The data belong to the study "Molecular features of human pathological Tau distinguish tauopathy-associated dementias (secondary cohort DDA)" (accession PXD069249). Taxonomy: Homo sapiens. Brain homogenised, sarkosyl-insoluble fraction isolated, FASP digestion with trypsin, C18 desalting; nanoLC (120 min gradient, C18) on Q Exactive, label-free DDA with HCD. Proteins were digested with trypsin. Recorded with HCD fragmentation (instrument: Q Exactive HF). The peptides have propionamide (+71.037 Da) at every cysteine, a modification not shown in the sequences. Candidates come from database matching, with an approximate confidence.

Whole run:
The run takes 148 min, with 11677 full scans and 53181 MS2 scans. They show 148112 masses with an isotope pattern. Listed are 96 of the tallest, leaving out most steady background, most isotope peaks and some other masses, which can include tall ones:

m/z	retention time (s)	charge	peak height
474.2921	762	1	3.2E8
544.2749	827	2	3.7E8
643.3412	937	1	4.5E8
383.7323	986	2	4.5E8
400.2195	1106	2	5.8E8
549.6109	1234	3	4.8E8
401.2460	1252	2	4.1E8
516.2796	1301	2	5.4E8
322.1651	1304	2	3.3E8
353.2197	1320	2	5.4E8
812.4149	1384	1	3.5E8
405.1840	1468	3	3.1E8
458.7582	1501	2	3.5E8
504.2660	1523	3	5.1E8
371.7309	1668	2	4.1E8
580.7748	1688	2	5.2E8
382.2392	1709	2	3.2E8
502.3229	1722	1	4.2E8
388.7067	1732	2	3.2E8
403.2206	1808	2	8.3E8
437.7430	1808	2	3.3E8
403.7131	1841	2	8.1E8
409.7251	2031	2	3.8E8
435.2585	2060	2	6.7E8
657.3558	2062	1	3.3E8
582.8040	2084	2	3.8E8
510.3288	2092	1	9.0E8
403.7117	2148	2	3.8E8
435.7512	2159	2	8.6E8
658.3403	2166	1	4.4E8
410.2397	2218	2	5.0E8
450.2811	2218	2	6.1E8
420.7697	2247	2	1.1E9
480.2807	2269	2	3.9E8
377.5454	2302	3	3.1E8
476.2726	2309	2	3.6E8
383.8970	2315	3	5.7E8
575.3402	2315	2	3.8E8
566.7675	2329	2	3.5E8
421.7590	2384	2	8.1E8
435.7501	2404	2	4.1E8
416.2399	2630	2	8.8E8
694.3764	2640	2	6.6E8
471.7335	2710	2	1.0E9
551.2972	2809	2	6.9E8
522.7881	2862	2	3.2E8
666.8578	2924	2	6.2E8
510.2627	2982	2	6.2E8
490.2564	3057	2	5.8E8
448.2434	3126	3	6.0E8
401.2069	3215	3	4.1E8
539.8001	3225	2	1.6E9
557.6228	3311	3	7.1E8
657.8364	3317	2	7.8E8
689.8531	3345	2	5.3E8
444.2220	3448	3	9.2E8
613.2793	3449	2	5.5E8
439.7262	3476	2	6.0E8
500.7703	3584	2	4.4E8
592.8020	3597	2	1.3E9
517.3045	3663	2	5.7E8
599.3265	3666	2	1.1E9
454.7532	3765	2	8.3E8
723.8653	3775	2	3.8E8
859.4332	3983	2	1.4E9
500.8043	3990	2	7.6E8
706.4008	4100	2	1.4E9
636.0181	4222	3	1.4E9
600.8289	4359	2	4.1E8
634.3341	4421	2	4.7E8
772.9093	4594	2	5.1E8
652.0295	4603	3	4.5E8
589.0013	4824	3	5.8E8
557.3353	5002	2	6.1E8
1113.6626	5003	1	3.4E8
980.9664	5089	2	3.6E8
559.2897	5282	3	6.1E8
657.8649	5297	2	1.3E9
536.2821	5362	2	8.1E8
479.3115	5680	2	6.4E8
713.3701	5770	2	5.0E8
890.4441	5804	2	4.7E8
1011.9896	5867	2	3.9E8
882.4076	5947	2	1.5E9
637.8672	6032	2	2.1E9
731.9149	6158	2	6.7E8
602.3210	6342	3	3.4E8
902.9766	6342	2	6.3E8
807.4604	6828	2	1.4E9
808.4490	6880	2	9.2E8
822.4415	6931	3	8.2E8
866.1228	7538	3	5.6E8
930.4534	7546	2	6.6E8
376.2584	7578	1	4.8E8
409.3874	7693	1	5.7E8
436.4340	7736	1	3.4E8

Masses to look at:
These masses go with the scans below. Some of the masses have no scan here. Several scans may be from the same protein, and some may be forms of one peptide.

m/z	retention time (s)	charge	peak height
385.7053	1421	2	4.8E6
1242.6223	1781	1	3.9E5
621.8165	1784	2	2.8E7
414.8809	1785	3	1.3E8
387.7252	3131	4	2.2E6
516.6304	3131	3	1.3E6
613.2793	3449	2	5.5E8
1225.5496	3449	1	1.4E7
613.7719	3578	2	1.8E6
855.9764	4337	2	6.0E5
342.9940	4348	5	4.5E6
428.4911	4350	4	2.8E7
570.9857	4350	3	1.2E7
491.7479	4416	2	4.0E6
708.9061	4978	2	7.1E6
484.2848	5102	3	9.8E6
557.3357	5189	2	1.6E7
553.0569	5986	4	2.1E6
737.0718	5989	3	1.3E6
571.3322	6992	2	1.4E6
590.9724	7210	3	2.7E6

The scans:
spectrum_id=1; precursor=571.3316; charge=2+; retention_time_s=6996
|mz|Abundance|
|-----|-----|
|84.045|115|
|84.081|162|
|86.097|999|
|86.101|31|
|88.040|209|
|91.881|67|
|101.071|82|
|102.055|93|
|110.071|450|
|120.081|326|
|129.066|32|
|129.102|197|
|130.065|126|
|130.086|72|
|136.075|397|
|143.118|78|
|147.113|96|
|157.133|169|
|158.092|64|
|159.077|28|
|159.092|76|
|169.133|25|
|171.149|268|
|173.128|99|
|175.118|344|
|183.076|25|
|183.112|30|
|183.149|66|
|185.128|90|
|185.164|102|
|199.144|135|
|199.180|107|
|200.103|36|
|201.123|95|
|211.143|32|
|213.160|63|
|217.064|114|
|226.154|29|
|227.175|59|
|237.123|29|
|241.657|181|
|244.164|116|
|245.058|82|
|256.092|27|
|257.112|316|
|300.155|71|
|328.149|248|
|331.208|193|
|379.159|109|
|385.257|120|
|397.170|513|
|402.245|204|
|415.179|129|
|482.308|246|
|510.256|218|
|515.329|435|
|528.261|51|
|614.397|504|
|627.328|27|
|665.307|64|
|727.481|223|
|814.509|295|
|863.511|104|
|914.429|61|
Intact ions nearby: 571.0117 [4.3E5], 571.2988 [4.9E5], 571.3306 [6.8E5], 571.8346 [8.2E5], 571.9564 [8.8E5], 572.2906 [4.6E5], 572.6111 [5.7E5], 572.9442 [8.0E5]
Best match: (fo)-LDASLVIAGVR - 90%
Protein: Hyaluronan and proteoglycan link protein 2 (HAPLN2, Q9GZV7)
Fragment annotation: 86.097 (immonium L/I), 88.040 (immonium D), 101.071 (int. AG-CO), 129.066 (int. AG), 157.133 (int. IA-CO), 158.092 (y1-NH3), 159.077 (int. AS), 173.128 (int. SL-CO), 175.118 (y1), 183.112 (int. SL-H2O), 185.128 (int. IA), 185.164 (int. LV-CO), 201.123 (int. SL), 213.160 (int. LV), 257.112 (b2), 300.155 (a3), 328.149 (b3), 331.208 (y3), 397.170 (b4-H2O), 402.245 (y4), 415.179 (b4), 510.256 (b5-H2O), 515.329 (y5), 528.261 (b5), 614.397 (y6), 627.328 (b6), 727.481 (y7), 814.509 (y8)

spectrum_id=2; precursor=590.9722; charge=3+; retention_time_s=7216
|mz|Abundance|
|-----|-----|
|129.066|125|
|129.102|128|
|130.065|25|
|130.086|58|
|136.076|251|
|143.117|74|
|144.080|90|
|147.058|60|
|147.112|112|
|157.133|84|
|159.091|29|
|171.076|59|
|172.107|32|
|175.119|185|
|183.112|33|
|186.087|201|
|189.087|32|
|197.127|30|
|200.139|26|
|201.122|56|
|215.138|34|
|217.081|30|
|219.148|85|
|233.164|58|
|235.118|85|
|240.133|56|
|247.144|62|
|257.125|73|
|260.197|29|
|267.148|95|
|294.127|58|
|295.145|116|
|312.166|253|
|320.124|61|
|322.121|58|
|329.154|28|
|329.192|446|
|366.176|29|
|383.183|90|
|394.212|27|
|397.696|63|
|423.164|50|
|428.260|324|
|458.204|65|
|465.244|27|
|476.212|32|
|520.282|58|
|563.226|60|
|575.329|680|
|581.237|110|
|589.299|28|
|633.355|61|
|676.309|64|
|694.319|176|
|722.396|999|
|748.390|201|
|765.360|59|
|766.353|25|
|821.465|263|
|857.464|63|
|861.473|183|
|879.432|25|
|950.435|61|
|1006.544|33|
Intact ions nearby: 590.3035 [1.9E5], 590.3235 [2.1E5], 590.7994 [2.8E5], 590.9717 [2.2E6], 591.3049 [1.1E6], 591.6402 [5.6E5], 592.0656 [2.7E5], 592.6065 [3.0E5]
Best match: CFTSALAGQVFFVPGR - 99%
Protein: Hyaluronan and proteoglycan link protein 2 (HAPLN2, Q9GZV7)
Fragment annotation: 129.066 (int. AG), 147.058 (a1), 171.076 (int. TS-H2O), 175.119 (y1), 186.087 (int. GQ), 189.087 (int. TS), 197.127 (int. VP), 219.148 (int. VF-CO), 247.144 (int. VF), 257.125 (int. AGQ), 267.148 (int. FF-CO), 294.127 (a2), 295.145 (int. FF), 312.166 (y3-NH3), 322.121 (b2), 329.192 (y3), 394.212 (int. VFF), 423.164 (b3), 428.260 (y4), 563.226 (b5-H2O), 575.329 (y5), 581.237 (b5), 676.309 (b6-H2O), 694.319 (b6), 722.396 (y6), 765.360 (b7), 821.465 (y7), 950.435 (b9), 1006.544 (y9)

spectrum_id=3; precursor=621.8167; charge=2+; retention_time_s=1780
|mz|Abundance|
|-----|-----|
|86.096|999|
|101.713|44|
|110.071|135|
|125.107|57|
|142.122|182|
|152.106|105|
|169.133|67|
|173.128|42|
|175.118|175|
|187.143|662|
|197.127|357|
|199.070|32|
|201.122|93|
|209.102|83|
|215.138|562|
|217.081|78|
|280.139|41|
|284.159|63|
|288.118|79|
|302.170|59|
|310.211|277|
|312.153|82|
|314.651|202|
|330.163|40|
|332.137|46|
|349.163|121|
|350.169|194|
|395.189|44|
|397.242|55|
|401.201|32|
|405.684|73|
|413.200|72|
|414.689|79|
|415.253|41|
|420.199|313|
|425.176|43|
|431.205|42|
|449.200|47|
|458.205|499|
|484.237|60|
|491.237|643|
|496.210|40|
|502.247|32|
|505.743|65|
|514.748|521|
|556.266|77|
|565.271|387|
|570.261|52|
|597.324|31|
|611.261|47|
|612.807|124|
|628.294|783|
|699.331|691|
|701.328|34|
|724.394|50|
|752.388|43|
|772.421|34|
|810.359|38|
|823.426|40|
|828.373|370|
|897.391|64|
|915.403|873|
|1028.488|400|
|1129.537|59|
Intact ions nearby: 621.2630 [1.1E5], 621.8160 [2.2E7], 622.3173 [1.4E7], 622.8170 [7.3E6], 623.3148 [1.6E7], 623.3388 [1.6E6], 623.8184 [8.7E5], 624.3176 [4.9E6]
Best match: LTLSEAHAACR - 99%
Protein: Hyaluronan and proteoglycan link protein 2 (HAPLN2, Q9GZV7)
Fragment annotation: 86.096 (immonium L/I), 110.071 (immonium H), 173.128 (int. LS-CO), 175.118 (y1), 187.143 (a2), 197.127 (b2-H2O), 199.070 (int. SE-H2O), 201.122 (int. LS), 209.102 (int. AH), 215.138 (b2), 217.081 (int. SE), 280.139 (int. AHA), 284.159 (int. TLS-H2O), 288.118 (int. SEA), 302.170 (int. TLS), 310.211 (b3-H2O), 312.153 (int. LSE-H2O), 314.651 (y5 2+), 330.163 (int. LSE), 332.137 (y2-NH3), 349.163 (y2), 350.169 (y6 2+), 397.242 (b4-H2O), 401.201 (int. LSEA), 405.684 (y7-H2O 2+), 414.689 (y7 2+), 415.253 (b4), 420.199 (y3), 425.176 (int. SEAH), 449.200 (y8-H2O 2+), 458.205 (y8 2+), 491.237 (y4), 505.743 (y9-H2O 2+), 514.748 (y9 2+), 556.266 (y10-H2O 2+), 565.271 (y10 2+), 597.324 (b6-H2O), 612.807 (precursor-H2O 2+), 628.294 (y5), 699.331 (y6), 724.394 (a7), 752.388 (b7), 810.359 (y7-H2O), 823.426 (b8), 828.373 (y7), 897.391 (y8-H2O), 915.403 (y8), 1028.488 (y9), 1129.537 (y10)

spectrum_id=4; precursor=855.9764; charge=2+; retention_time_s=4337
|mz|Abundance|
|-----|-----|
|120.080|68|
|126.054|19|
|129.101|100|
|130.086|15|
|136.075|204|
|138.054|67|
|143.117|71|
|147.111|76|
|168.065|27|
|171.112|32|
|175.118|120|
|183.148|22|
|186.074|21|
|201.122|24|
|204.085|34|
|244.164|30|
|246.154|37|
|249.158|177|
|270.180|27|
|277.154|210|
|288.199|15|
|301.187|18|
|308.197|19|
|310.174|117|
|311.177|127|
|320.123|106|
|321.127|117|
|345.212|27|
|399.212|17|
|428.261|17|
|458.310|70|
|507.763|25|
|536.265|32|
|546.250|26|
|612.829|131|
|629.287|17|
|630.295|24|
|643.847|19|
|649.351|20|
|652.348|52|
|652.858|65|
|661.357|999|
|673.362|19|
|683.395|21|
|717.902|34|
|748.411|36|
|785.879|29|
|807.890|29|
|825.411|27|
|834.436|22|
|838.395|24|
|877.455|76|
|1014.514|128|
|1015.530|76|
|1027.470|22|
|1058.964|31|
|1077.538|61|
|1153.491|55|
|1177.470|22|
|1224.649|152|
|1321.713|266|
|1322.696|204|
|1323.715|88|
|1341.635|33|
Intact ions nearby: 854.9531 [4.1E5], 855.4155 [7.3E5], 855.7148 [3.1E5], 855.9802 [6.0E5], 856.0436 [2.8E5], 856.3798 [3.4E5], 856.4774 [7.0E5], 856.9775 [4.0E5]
Best match: YLLPPIHEVIHSHR - 99%
Protein: Hyaluronan and proteoglycan link protein 2 (HAPLN2, Q9GZV7)
Fragment annotation: 136.075 (immonium Y), 175.118 (y1), 249.158 (a2), 277.154 (b2), 308.197 (int. LPP), 399.212 (y3), 507.763 (y8 2+), 536.265 (y4), 612.829 (y10 2+), 649.351 (y5), 652.348 (y11-H2O 2+), 652.858 (y11-NH3 2+), 661.357 (y11 2+), 673.362 (int. PPIHEV), 717.902 (y12 2+), 748.411 (y6), 877.455 (y7), 1014.514 (y8), 1224.649 (y10), 1321.713 (y11)

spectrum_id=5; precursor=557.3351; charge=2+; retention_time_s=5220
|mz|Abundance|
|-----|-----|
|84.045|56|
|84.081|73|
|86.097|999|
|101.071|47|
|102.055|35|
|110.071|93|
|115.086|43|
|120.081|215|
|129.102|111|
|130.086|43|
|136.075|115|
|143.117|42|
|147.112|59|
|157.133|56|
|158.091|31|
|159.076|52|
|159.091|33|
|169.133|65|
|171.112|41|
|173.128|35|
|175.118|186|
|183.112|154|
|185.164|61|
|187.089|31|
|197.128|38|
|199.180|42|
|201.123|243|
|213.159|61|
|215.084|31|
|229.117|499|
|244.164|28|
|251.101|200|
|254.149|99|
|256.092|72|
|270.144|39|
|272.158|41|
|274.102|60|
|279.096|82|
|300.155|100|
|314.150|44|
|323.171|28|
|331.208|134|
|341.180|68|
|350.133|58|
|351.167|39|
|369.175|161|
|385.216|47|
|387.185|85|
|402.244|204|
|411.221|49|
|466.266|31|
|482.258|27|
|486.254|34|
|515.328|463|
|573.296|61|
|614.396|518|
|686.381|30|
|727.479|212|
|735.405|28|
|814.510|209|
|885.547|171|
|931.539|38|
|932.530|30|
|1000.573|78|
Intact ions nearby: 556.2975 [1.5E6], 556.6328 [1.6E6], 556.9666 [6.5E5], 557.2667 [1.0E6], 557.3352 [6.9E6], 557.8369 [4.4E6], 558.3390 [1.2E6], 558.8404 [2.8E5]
Against scan 1, the neutral mass is about 27.99 Da lighter. Shared peaks include scan 1's y1, y3, y4, y5, y6, y7 and y8. Moved by the same mass: scan 1's b2 to 229.117, b3 to 300.155, b4 to 387.185.
Best match: LDASLVIAGVR - 99%
Protein: Hyaluronan and proteoglycan link protein 2 (HAPLN2, Q9GZV7)
Fragment annotation: 86.097 (immonium L/I), 158.091 (y1-NH3), 159.076 (int. AS), 175.118 (y1), 185.164 (int. LV-CO), 201.123 (a2), 213.159 (int. LV), 229.117 (b2), 256.092 (int. DAS-H2O), 272.158 (a3), 274.102 (int. DAS), 300.155 (b3), 331.208 (y3), 369.175 (b4-H2O), 385.216 (y4-NH3), 387.185 (b4), 402.244 (y4), 482.258 (b5-H2O), 515.328 (y5), 614.396 (y6), 727.479 (y7), 814.510 (y8), 885.547 (y9), 1000.573 (y10)

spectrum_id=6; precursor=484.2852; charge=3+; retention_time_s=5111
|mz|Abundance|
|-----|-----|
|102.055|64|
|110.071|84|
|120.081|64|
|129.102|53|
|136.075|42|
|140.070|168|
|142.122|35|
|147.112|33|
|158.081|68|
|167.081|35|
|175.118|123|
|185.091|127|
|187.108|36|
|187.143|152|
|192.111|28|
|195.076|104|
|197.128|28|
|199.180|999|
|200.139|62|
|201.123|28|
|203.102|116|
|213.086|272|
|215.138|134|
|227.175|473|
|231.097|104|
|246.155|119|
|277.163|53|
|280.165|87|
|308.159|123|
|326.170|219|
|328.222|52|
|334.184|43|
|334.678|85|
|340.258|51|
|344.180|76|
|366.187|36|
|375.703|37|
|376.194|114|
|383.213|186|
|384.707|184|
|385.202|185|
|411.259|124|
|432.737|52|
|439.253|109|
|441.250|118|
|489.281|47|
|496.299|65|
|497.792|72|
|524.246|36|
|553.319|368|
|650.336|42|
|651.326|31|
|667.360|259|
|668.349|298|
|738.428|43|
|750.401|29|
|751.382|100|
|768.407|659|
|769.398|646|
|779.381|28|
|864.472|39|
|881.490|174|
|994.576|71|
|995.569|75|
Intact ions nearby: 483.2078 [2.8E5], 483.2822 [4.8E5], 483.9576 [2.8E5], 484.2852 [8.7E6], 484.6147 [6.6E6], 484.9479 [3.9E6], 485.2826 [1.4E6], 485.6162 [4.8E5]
Best match: ETLILITNGLHAR - 99%
Protein: Hyaluronan and proteoglycan link protein 2 (HAPLN2, Q9GZV7)
Fragment annotation: 102.055 (a1), 110.071 (immonium H), 175.118 (y1), 187.143 (int. TL-CO), 192.111 (y3 2+), 197.128 (int. TL-H2O), 199.180 (int. LI-CO), 203.102 (a2), 213.086 (b2-H2O), 215.138 (int. TL), 227.175 (int. LI), 231.097 (b2), 246.155 (y2), 277.163 (y5 2+), 326.170 (b3-H2O), 328.222 (int. TLI), 334.184 (y6 2+), 340.258 (int. LIL), 344.180 (b3), 366.187 (y3-NH3), 375.703 (y7-H2O 2+), 376.194 (y7-NH3 2+), 383.213 (y3), 384.707 (y7 2+), 432.737 (y8-NH3 2+), 439.253 (b4-H2O), 441.250 (y8 2+), 489.281 (y9-NH3 2+), 496.299 (y4), 497.792 (y9 2+), 553.319 (y5), 650.336 (y6-NH3), 667.360 (y6), 750.401 (y7-H2O), 751.382 (y7-NH3), 768.407 (y7), 864.472 (y8-NH3), 881.490 (y8), 994.576 (y9)

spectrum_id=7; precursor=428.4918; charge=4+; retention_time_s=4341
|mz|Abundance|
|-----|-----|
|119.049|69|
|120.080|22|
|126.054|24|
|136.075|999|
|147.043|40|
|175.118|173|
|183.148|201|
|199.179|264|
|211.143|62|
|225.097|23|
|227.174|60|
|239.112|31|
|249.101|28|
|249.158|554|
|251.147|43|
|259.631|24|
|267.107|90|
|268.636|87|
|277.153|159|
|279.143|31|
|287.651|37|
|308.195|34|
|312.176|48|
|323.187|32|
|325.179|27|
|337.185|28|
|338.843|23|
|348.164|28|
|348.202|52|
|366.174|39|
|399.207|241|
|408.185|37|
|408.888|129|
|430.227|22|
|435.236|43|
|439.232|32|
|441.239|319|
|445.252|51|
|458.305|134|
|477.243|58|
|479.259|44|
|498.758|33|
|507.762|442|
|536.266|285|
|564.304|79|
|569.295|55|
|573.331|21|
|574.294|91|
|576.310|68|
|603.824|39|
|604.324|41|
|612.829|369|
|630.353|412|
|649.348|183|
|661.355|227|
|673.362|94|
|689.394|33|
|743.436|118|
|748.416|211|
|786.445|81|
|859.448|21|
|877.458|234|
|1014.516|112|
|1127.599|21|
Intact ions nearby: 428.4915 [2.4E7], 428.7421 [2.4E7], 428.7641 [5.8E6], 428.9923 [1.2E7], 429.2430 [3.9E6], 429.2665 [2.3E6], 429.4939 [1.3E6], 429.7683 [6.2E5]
Same neutral mass as scan 4, at another charge and at about the same time. Shared peaks include scan 4's y4, y5, y6, y7, y8, y8 2+, y10 2+ and y11 2+.
Best match: YLLPPIHEVIHSHR - 99%
Protein: Hyaluronan and proteoglycan link protein 2 (HAPLN2, Q9GZV7)
Fragment annotation: 136.075 (immonium Y), 175.118 (y1), 183.148 (int. LP-CO), 199.179 (int. LL-CO), 211.143 (int. LP), 225.097 (int. HS), 227.174 (int. LL), 239.112 (int. HE-CO), 249.158 (a2), 251.147 (int. IH), 259.631 (y4-H2O 2+), 267.107 (int. HE), 268.636 (y4 2+), 277.153 (b2), 308.195 (int. LPP), 312.176 (y2), 325.179 (y5 2+), 338.843 (y8 3+), 348.164 (int. HEV-H2O), 348.202 (int. PIH), 366.174 (int. HEV), 399.207 (y3), 408.888 (y10 3+), 430.227 (y7-H2O 2+), 439.232 (y7 2+), 441.239 (y11 3+), 445.252 (int. PPIH), 477.243 (int. PIHE), 479.259 (int. IHEV), 498.758 (y8-H2O 2+), 507.762 (y8 2+), 536.266 (y4), 564.304 (y9 2+), 574.294 (int. PPIHE), 576.310 (int. PIHEV), 603.824 (y10-H2O 2+), 604.324 (y10-H2O 2+ 13C), 612.829 (y10 2+), 649.348 (y5), 661.355 (y11 2+), 673.362 (int. PPIHEV), 689.394 (int. PIHEVI), 748.416 (y6), 859.448 (y7-H2O), 877.458 (y7), 1014.516 (y8), 1127.599 (y9)

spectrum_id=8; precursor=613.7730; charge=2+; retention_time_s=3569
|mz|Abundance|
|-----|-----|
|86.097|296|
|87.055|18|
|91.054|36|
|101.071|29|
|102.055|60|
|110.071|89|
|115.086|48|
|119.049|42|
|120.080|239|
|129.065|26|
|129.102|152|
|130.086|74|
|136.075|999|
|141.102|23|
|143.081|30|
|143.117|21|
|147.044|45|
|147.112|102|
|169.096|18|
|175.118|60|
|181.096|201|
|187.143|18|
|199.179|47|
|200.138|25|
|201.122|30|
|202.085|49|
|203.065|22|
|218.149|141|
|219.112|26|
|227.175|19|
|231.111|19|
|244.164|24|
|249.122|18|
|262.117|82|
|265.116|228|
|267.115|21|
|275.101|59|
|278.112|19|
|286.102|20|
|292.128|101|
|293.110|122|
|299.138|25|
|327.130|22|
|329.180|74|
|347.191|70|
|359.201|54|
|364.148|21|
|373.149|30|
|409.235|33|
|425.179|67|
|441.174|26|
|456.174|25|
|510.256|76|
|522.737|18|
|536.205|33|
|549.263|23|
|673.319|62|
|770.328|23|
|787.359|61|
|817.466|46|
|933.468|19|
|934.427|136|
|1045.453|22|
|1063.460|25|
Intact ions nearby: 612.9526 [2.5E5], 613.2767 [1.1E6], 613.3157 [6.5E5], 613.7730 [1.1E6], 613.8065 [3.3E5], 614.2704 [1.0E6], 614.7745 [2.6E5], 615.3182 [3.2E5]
Best match: YQ(deam)FNYYEAK - 90% / YQFNYYEAK picked at isotope +1 - 10%
Either deamidation, or the instrument picked a heavier isotope.
Protein: Hyaluronan and proteoglycan link protein 2 (HAPLN2, Q9GZV7)
Fragment annotation, assuming the first: 87.055 (immonium N), 102.055 (immonium E), 120.080 (immonium F), 129.102 (y1-H2O), 130.086 (y1-NH3), 136.075 (immonium Y), 147.112 (y1), 200.138 (y2-H2O), 201.122 (y2-NH3), 218.149 (y2), 262.117 (int. FN), 265.116 (a2), 275.101 (b2-H2O), 278.112 (int. NY), 293.110 (b2), 299.138 (int. YY-CO), 327.130 (int. YY), 329.180 (y3-H2O), 347.191 (y3), 364.148 (int. YEA), 425.179 (int. FNY), 441.174 (int. NYY), 456.174 (int. YYE), 510.256 (y4), 673.319 (y5), 770.328 (y6-NH3), 787.359 (y6), 934.427 (y7), 1045.453 (y8-H2O), 1063.460 (y8)

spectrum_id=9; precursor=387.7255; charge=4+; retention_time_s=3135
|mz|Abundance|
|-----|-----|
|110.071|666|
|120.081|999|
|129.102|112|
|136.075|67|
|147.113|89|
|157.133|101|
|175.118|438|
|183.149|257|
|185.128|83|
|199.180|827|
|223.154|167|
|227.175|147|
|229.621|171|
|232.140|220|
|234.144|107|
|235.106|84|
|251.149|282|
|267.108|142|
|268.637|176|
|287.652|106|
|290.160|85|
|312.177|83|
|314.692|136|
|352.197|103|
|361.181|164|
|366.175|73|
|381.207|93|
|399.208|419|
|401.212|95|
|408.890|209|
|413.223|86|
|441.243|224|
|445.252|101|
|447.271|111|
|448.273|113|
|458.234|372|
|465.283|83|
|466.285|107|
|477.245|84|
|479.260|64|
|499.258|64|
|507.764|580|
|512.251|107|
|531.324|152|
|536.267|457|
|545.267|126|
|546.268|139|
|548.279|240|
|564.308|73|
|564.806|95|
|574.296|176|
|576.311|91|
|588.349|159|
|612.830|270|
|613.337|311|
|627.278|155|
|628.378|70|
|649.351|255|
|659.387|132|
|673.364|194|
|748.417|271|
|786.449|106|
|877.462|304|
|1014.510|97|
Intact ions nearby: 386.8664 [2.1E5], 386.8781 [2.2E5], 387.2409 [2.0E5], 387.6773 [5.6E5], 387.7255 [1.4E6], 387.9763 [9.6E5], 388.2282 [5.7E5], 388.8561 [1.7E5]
Relative to scan 7, the neutral mass is about 163.07 Da lighter. Recurring here: scan 7's y5, y6, y7, y8 2+, y9 2+, y10 2+, y10 3+ and y11 3+.
Best match: LLPPIHEVIHSHR - 99%
Protein: Hyaluronan and proteoglycan link protein 2 (HAPLN2, Q9GZV7)
Fragment annotation: 110.071 (immonium H), 175.118 (y1), 199.180 (a2), 223.154 (int. IH-CO), 227.175 (b2), 251.149 (int. IH), 267.108 (int. HE), 268.637 (y4 2+), 312.177 (y2), 366.175 (int. HEV), 399.208 (y3), 408.890 (y10 3+), 441.243 (y11 3+), 445.252 (int. PPIH), 477.245 (int. PIHE), 479.260 (int. IHEV), 507.764 (y8 2+), 536.267 (y4), 564.308 (y9 2+), 564.806 (y9 2+ 13C), 574.296 (int. PPIHE), 576.311 (int. PIHEV), 612.830 (y10 2+), 613.337 (y10 2+ 13C), 649.351 (y5), 673.364 (int. PPIHEV), 748.417 (y6), 877.462 (y7)

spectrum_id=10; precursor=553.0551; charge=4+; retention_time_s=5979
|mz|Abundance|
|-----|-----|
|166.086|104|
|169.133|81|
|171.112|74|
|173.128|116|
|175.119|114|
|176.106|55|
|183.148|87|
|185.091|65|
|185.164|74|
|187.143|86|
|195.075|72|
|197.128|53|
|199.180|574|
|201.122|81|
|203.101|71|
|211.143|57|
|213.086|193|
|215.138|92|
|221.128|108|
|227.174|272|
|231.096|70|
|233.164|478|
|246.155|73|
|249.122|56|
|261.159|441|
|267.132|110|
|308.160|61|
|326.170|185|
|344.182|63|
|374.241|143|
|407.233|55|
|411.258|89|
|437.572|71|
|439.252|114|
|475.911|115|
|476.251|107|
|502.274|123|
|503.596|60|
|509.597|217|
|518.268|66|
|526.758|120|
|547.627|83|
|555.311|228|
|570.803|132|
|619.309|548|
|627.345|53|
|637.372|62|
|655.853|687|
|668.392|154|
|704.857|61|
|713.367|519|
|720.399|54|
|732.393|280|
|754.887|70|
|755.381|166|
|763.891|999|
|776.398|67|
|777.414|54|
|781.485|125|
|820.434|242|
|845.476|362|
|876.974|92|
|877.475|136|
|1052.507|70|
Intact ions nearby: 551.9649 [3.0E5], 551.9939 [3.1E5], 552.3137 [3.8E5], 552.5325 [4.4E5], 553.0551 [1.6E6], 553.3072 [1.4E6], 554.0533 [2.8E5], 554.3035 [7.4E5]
Compared with scan 6, the neutral mass is about 758.36 Da heavier. Shared peaks include scan 6's b2, b3 and y1. Shifted by that mass, divided by the ion's charge: that scan's y6 2+ to 713.367 (y14 2+ here), y7 2+ to 763.891 (y15 2+ here), y8 2+ to 820.434 (y16 2+ here), y9 2+ to 876.974 (y17 2+ here).
Best match: ETLILITN(deam)GLHARGYGPLGGR - 99%
Protein: Hyaluronan and proteoglycan link protein 2 (HAPLN2, Q9GZV7)
Fragment annotation: 171.112 (int. GL), 175.119 (y1), 183.148 (int. PL-CO), 187.143 (int. TL-CO), 197.128 (int. TL-H2O), 199.180 (int. LI-CO), 203.101 (a2), 211.143 (int. PL), 213.086 (b2-H2O), 215.138 (int. TL), 227.174 (int. LI), 231.096 (b2), 326.170 (b3-H2O), 344.182 (b3), 437.572 (y13 3+), 439.252 (b4-H2O), 475.911 (y14 3+), 502.274 (y10 2+), 509.597 (y15 3+), 570.803 (y11 2+), 627.345 (y12 2+), 655.853 (y13 2+), 704.857 (y14-NH3 2+), 713.367 (y14 2+), 754.887 (y15-H2O 2+), 755.381 (y15-NH3 2+), 763.891 (y15 2+), 776.398 (y8), 820.434 (y16 2+), 876.974 (y17 2+), 877.475 (y17 2+ 13C)

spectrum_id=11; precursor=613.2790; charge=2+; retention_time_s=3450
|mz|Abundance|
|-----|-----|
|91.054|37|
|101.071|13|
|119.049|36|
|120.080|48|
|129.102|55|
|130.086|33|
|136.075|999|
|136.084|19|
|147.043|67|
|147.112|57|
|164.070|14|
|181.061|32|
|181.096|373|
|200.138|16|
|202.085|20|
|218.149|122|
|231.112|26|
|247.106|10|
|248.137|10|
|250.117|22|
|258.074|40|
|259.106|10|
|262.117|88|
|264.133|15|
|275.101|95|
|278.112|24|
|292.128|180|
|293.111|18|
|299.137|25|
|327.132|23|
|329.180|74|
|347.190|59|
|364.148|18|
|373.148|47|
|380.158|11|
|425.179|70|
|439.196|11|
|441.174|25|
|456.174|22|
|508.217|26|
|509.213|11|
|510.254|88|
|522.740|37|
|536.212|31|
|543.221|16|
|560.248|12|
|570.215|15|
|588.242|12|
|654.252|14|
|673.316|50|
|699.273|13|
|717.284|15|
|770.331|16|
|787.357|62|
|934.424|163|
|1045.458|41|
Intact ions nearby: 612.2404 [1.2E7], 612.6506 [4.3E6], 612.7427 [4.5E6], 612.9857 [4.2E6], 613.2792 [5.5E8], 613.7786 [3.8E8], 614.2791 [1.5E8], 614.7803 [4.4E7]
Compared with scan 8, the neutral mass is about 0.99 Da lighter. Recurring here: scan 8's y1, y2, y3, y4, y5, y6 and y7. Shifted by that mass: that scan's b2 to 292.128.
Best match: YQFNYYEAK - 99%
Protein: Hyaluronan and proteoglycan link protein 2 (HAPLN2, Q9GZV7)
Fragment annotation: 101.071 (immonium Q), 120.080 (immonium F), 129.102 (y1-H2O), 130.086 (y1-NH3), 136.075 (immonium Y), 147.112 (y1), 200.138 (y2-H2O), 218.149 (y2), 250.117 (int. NY-CO), 262.117 (int. FN), 264.133 (a2), 275.101 (b2-NH3), 278.112 (int. NY), 292.128 (b2), 293.111 (int. YE), 299.137 (int. YY-CO), 327.132 (int. YY), 329.180 (y3-H2O), 347.190 (y3), 364.148 (int. YEA), 425.179 (int. FNY), 439.196 (b3), 441.174 (int. NYY), 456.174 (int. YYE), 510.254 (y4), 522.740 (y8-H2O 2+), 536.212 (b4-NH3), 570.215 (int. NYYE), 588.242 (int. FNYY), 673.316 (y5), 699.273 (b5-NH3), 770.331 (y6-NH3), 787.357 (y6), 934.424 (y7), 1045.458 (y8-NH3)

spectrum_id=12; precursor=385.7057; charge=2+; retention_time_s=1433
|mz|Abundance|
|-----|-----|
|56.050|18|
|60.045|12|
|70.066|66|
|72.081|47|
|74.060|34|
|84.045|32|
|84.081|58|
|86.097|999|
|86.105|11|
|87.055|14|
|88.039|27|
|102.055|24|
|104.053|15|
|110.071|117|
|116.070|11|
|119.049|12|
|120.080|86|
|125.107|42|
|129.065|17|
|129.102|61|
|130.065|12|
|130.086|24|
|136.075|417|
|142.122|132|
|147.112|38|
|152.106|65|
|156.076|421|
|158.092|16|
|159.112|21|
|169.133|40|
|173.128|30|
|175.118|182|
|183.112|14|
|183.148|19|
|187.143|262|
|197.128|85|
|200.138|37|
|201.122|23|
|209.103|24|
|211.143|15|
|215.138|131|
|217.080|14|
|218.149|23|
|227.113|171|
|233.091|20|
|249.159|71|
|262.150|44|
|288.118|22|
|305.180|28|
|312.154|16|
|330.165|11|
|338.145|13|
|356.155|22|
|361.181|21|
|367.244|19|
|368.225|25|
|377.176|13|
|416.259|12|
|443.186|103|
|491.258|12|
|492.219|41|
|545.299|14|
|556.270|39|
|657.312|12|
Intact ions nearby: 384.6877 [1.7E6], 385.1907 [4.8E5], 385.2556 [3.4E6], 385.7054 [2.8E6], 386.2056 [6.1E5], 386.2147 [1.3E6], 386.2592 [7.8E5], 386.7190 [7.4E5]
Relative to scan 3, the neutral mass is about 472.22 Da lighter. The peaks in common include scan 3's b2. Shifted by that mass: that scan's y5 to 156.076 (y1 here), y6 to 227.113 (y2 here), y7 to 356.155 (y3 here), y8 to 443.186 (y4 here), y9 to 556.270 (y5 here).
Best match: LTLSEAH - 99%
Protein: Hyaluronan and proteoglycan link protein 2 (HAPLN2, Q9GZV7)
Fragment annotation: 60.045 (immonium S), 74.060 (immonium T), 84.045 (immonium E-H2O), 86.097 (immonium L/I), 102.055 (immonium E), 110.071 (immonium H), 156.076 (y1), 173.128 (int. LS-CO), 183.112 (int. LS-H2O), 187.143 (a2), 197.128 (b2-H2O), 201.122 (int. LS), 209.103 (y2-H2O), 215.138 (b2), 217.080 (int. SE), 227.113 (y2), 288.118 (int. SEA), 312.154 (int. LSE-H2O), 330.165 (int. LSE), 338.145 (y3-H2O), 356.155 (y3), 443.186 (y4), 556.270 (y5), 657.312 (y6)

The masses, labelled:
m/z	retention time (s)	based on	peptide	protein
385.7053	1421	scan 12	LTLSEAH	HAPLN2
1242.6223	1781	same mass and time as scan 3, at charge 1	LTLSEAHAACR	HAPLN2
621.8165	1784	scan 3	LTLSEAHAACR	HAPLN2
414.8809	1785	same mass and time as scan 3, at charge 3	LTLSEAHAACR	HAPLN2
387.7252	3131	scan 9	LLPPIHEVIHSHR	HAPLN2
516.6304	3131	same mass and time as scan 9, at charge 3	LLPPIHEVIHSHR	HAPLN2
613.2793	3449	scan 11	YQFNYYEAK	HAPLN2
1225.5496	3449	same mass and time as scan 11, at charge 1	YQFNYYEAK	HAPLN2
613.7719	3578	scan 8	YQ(deam)FNYYEAK	HAPLN2
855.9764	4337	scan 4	YLLPPIHEVIHSHR	HAPLN2
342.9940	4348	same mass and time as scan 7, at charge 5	YLLPPIHEVIHSHR	HAPLN2
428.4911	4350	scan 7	YLLPPIHEVIHSHR	HAPLN2
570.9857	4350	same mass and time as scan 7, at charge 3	YLLPPIHEVIHSHR	HAPLN2
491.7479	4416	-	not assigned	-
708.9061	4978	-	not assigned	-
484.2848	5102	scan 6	ETLILITNGLHAR	HAPLN2
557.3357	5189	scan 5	LDASLVIAGVR	HAPLN2
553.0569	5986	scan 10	ETLILITN(deam)GLHARGYGPLGGR	HAPLN2
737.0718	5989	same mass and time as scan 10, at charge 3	ETLILITN(deam)GLHARGYGPLGGR	HAPLN2
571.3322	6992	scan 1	(fo)-LDASLVIAGVR	HAPLN2
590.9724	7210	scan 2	CFTSALAGQVFFVPGR	HAPLN2

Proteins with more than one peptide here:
- Scans 1, 2, 3, 4, 5, 6, 7, 8, 9, 10, 11 and 12: 9 peptides of Hyaluronan and proteoglycan link protein 2 (HAPLN2, Q9GZV7). These scans cover residues 36-49, 80-100, 109-119, 159-167 and 240-266 of its 340 residues.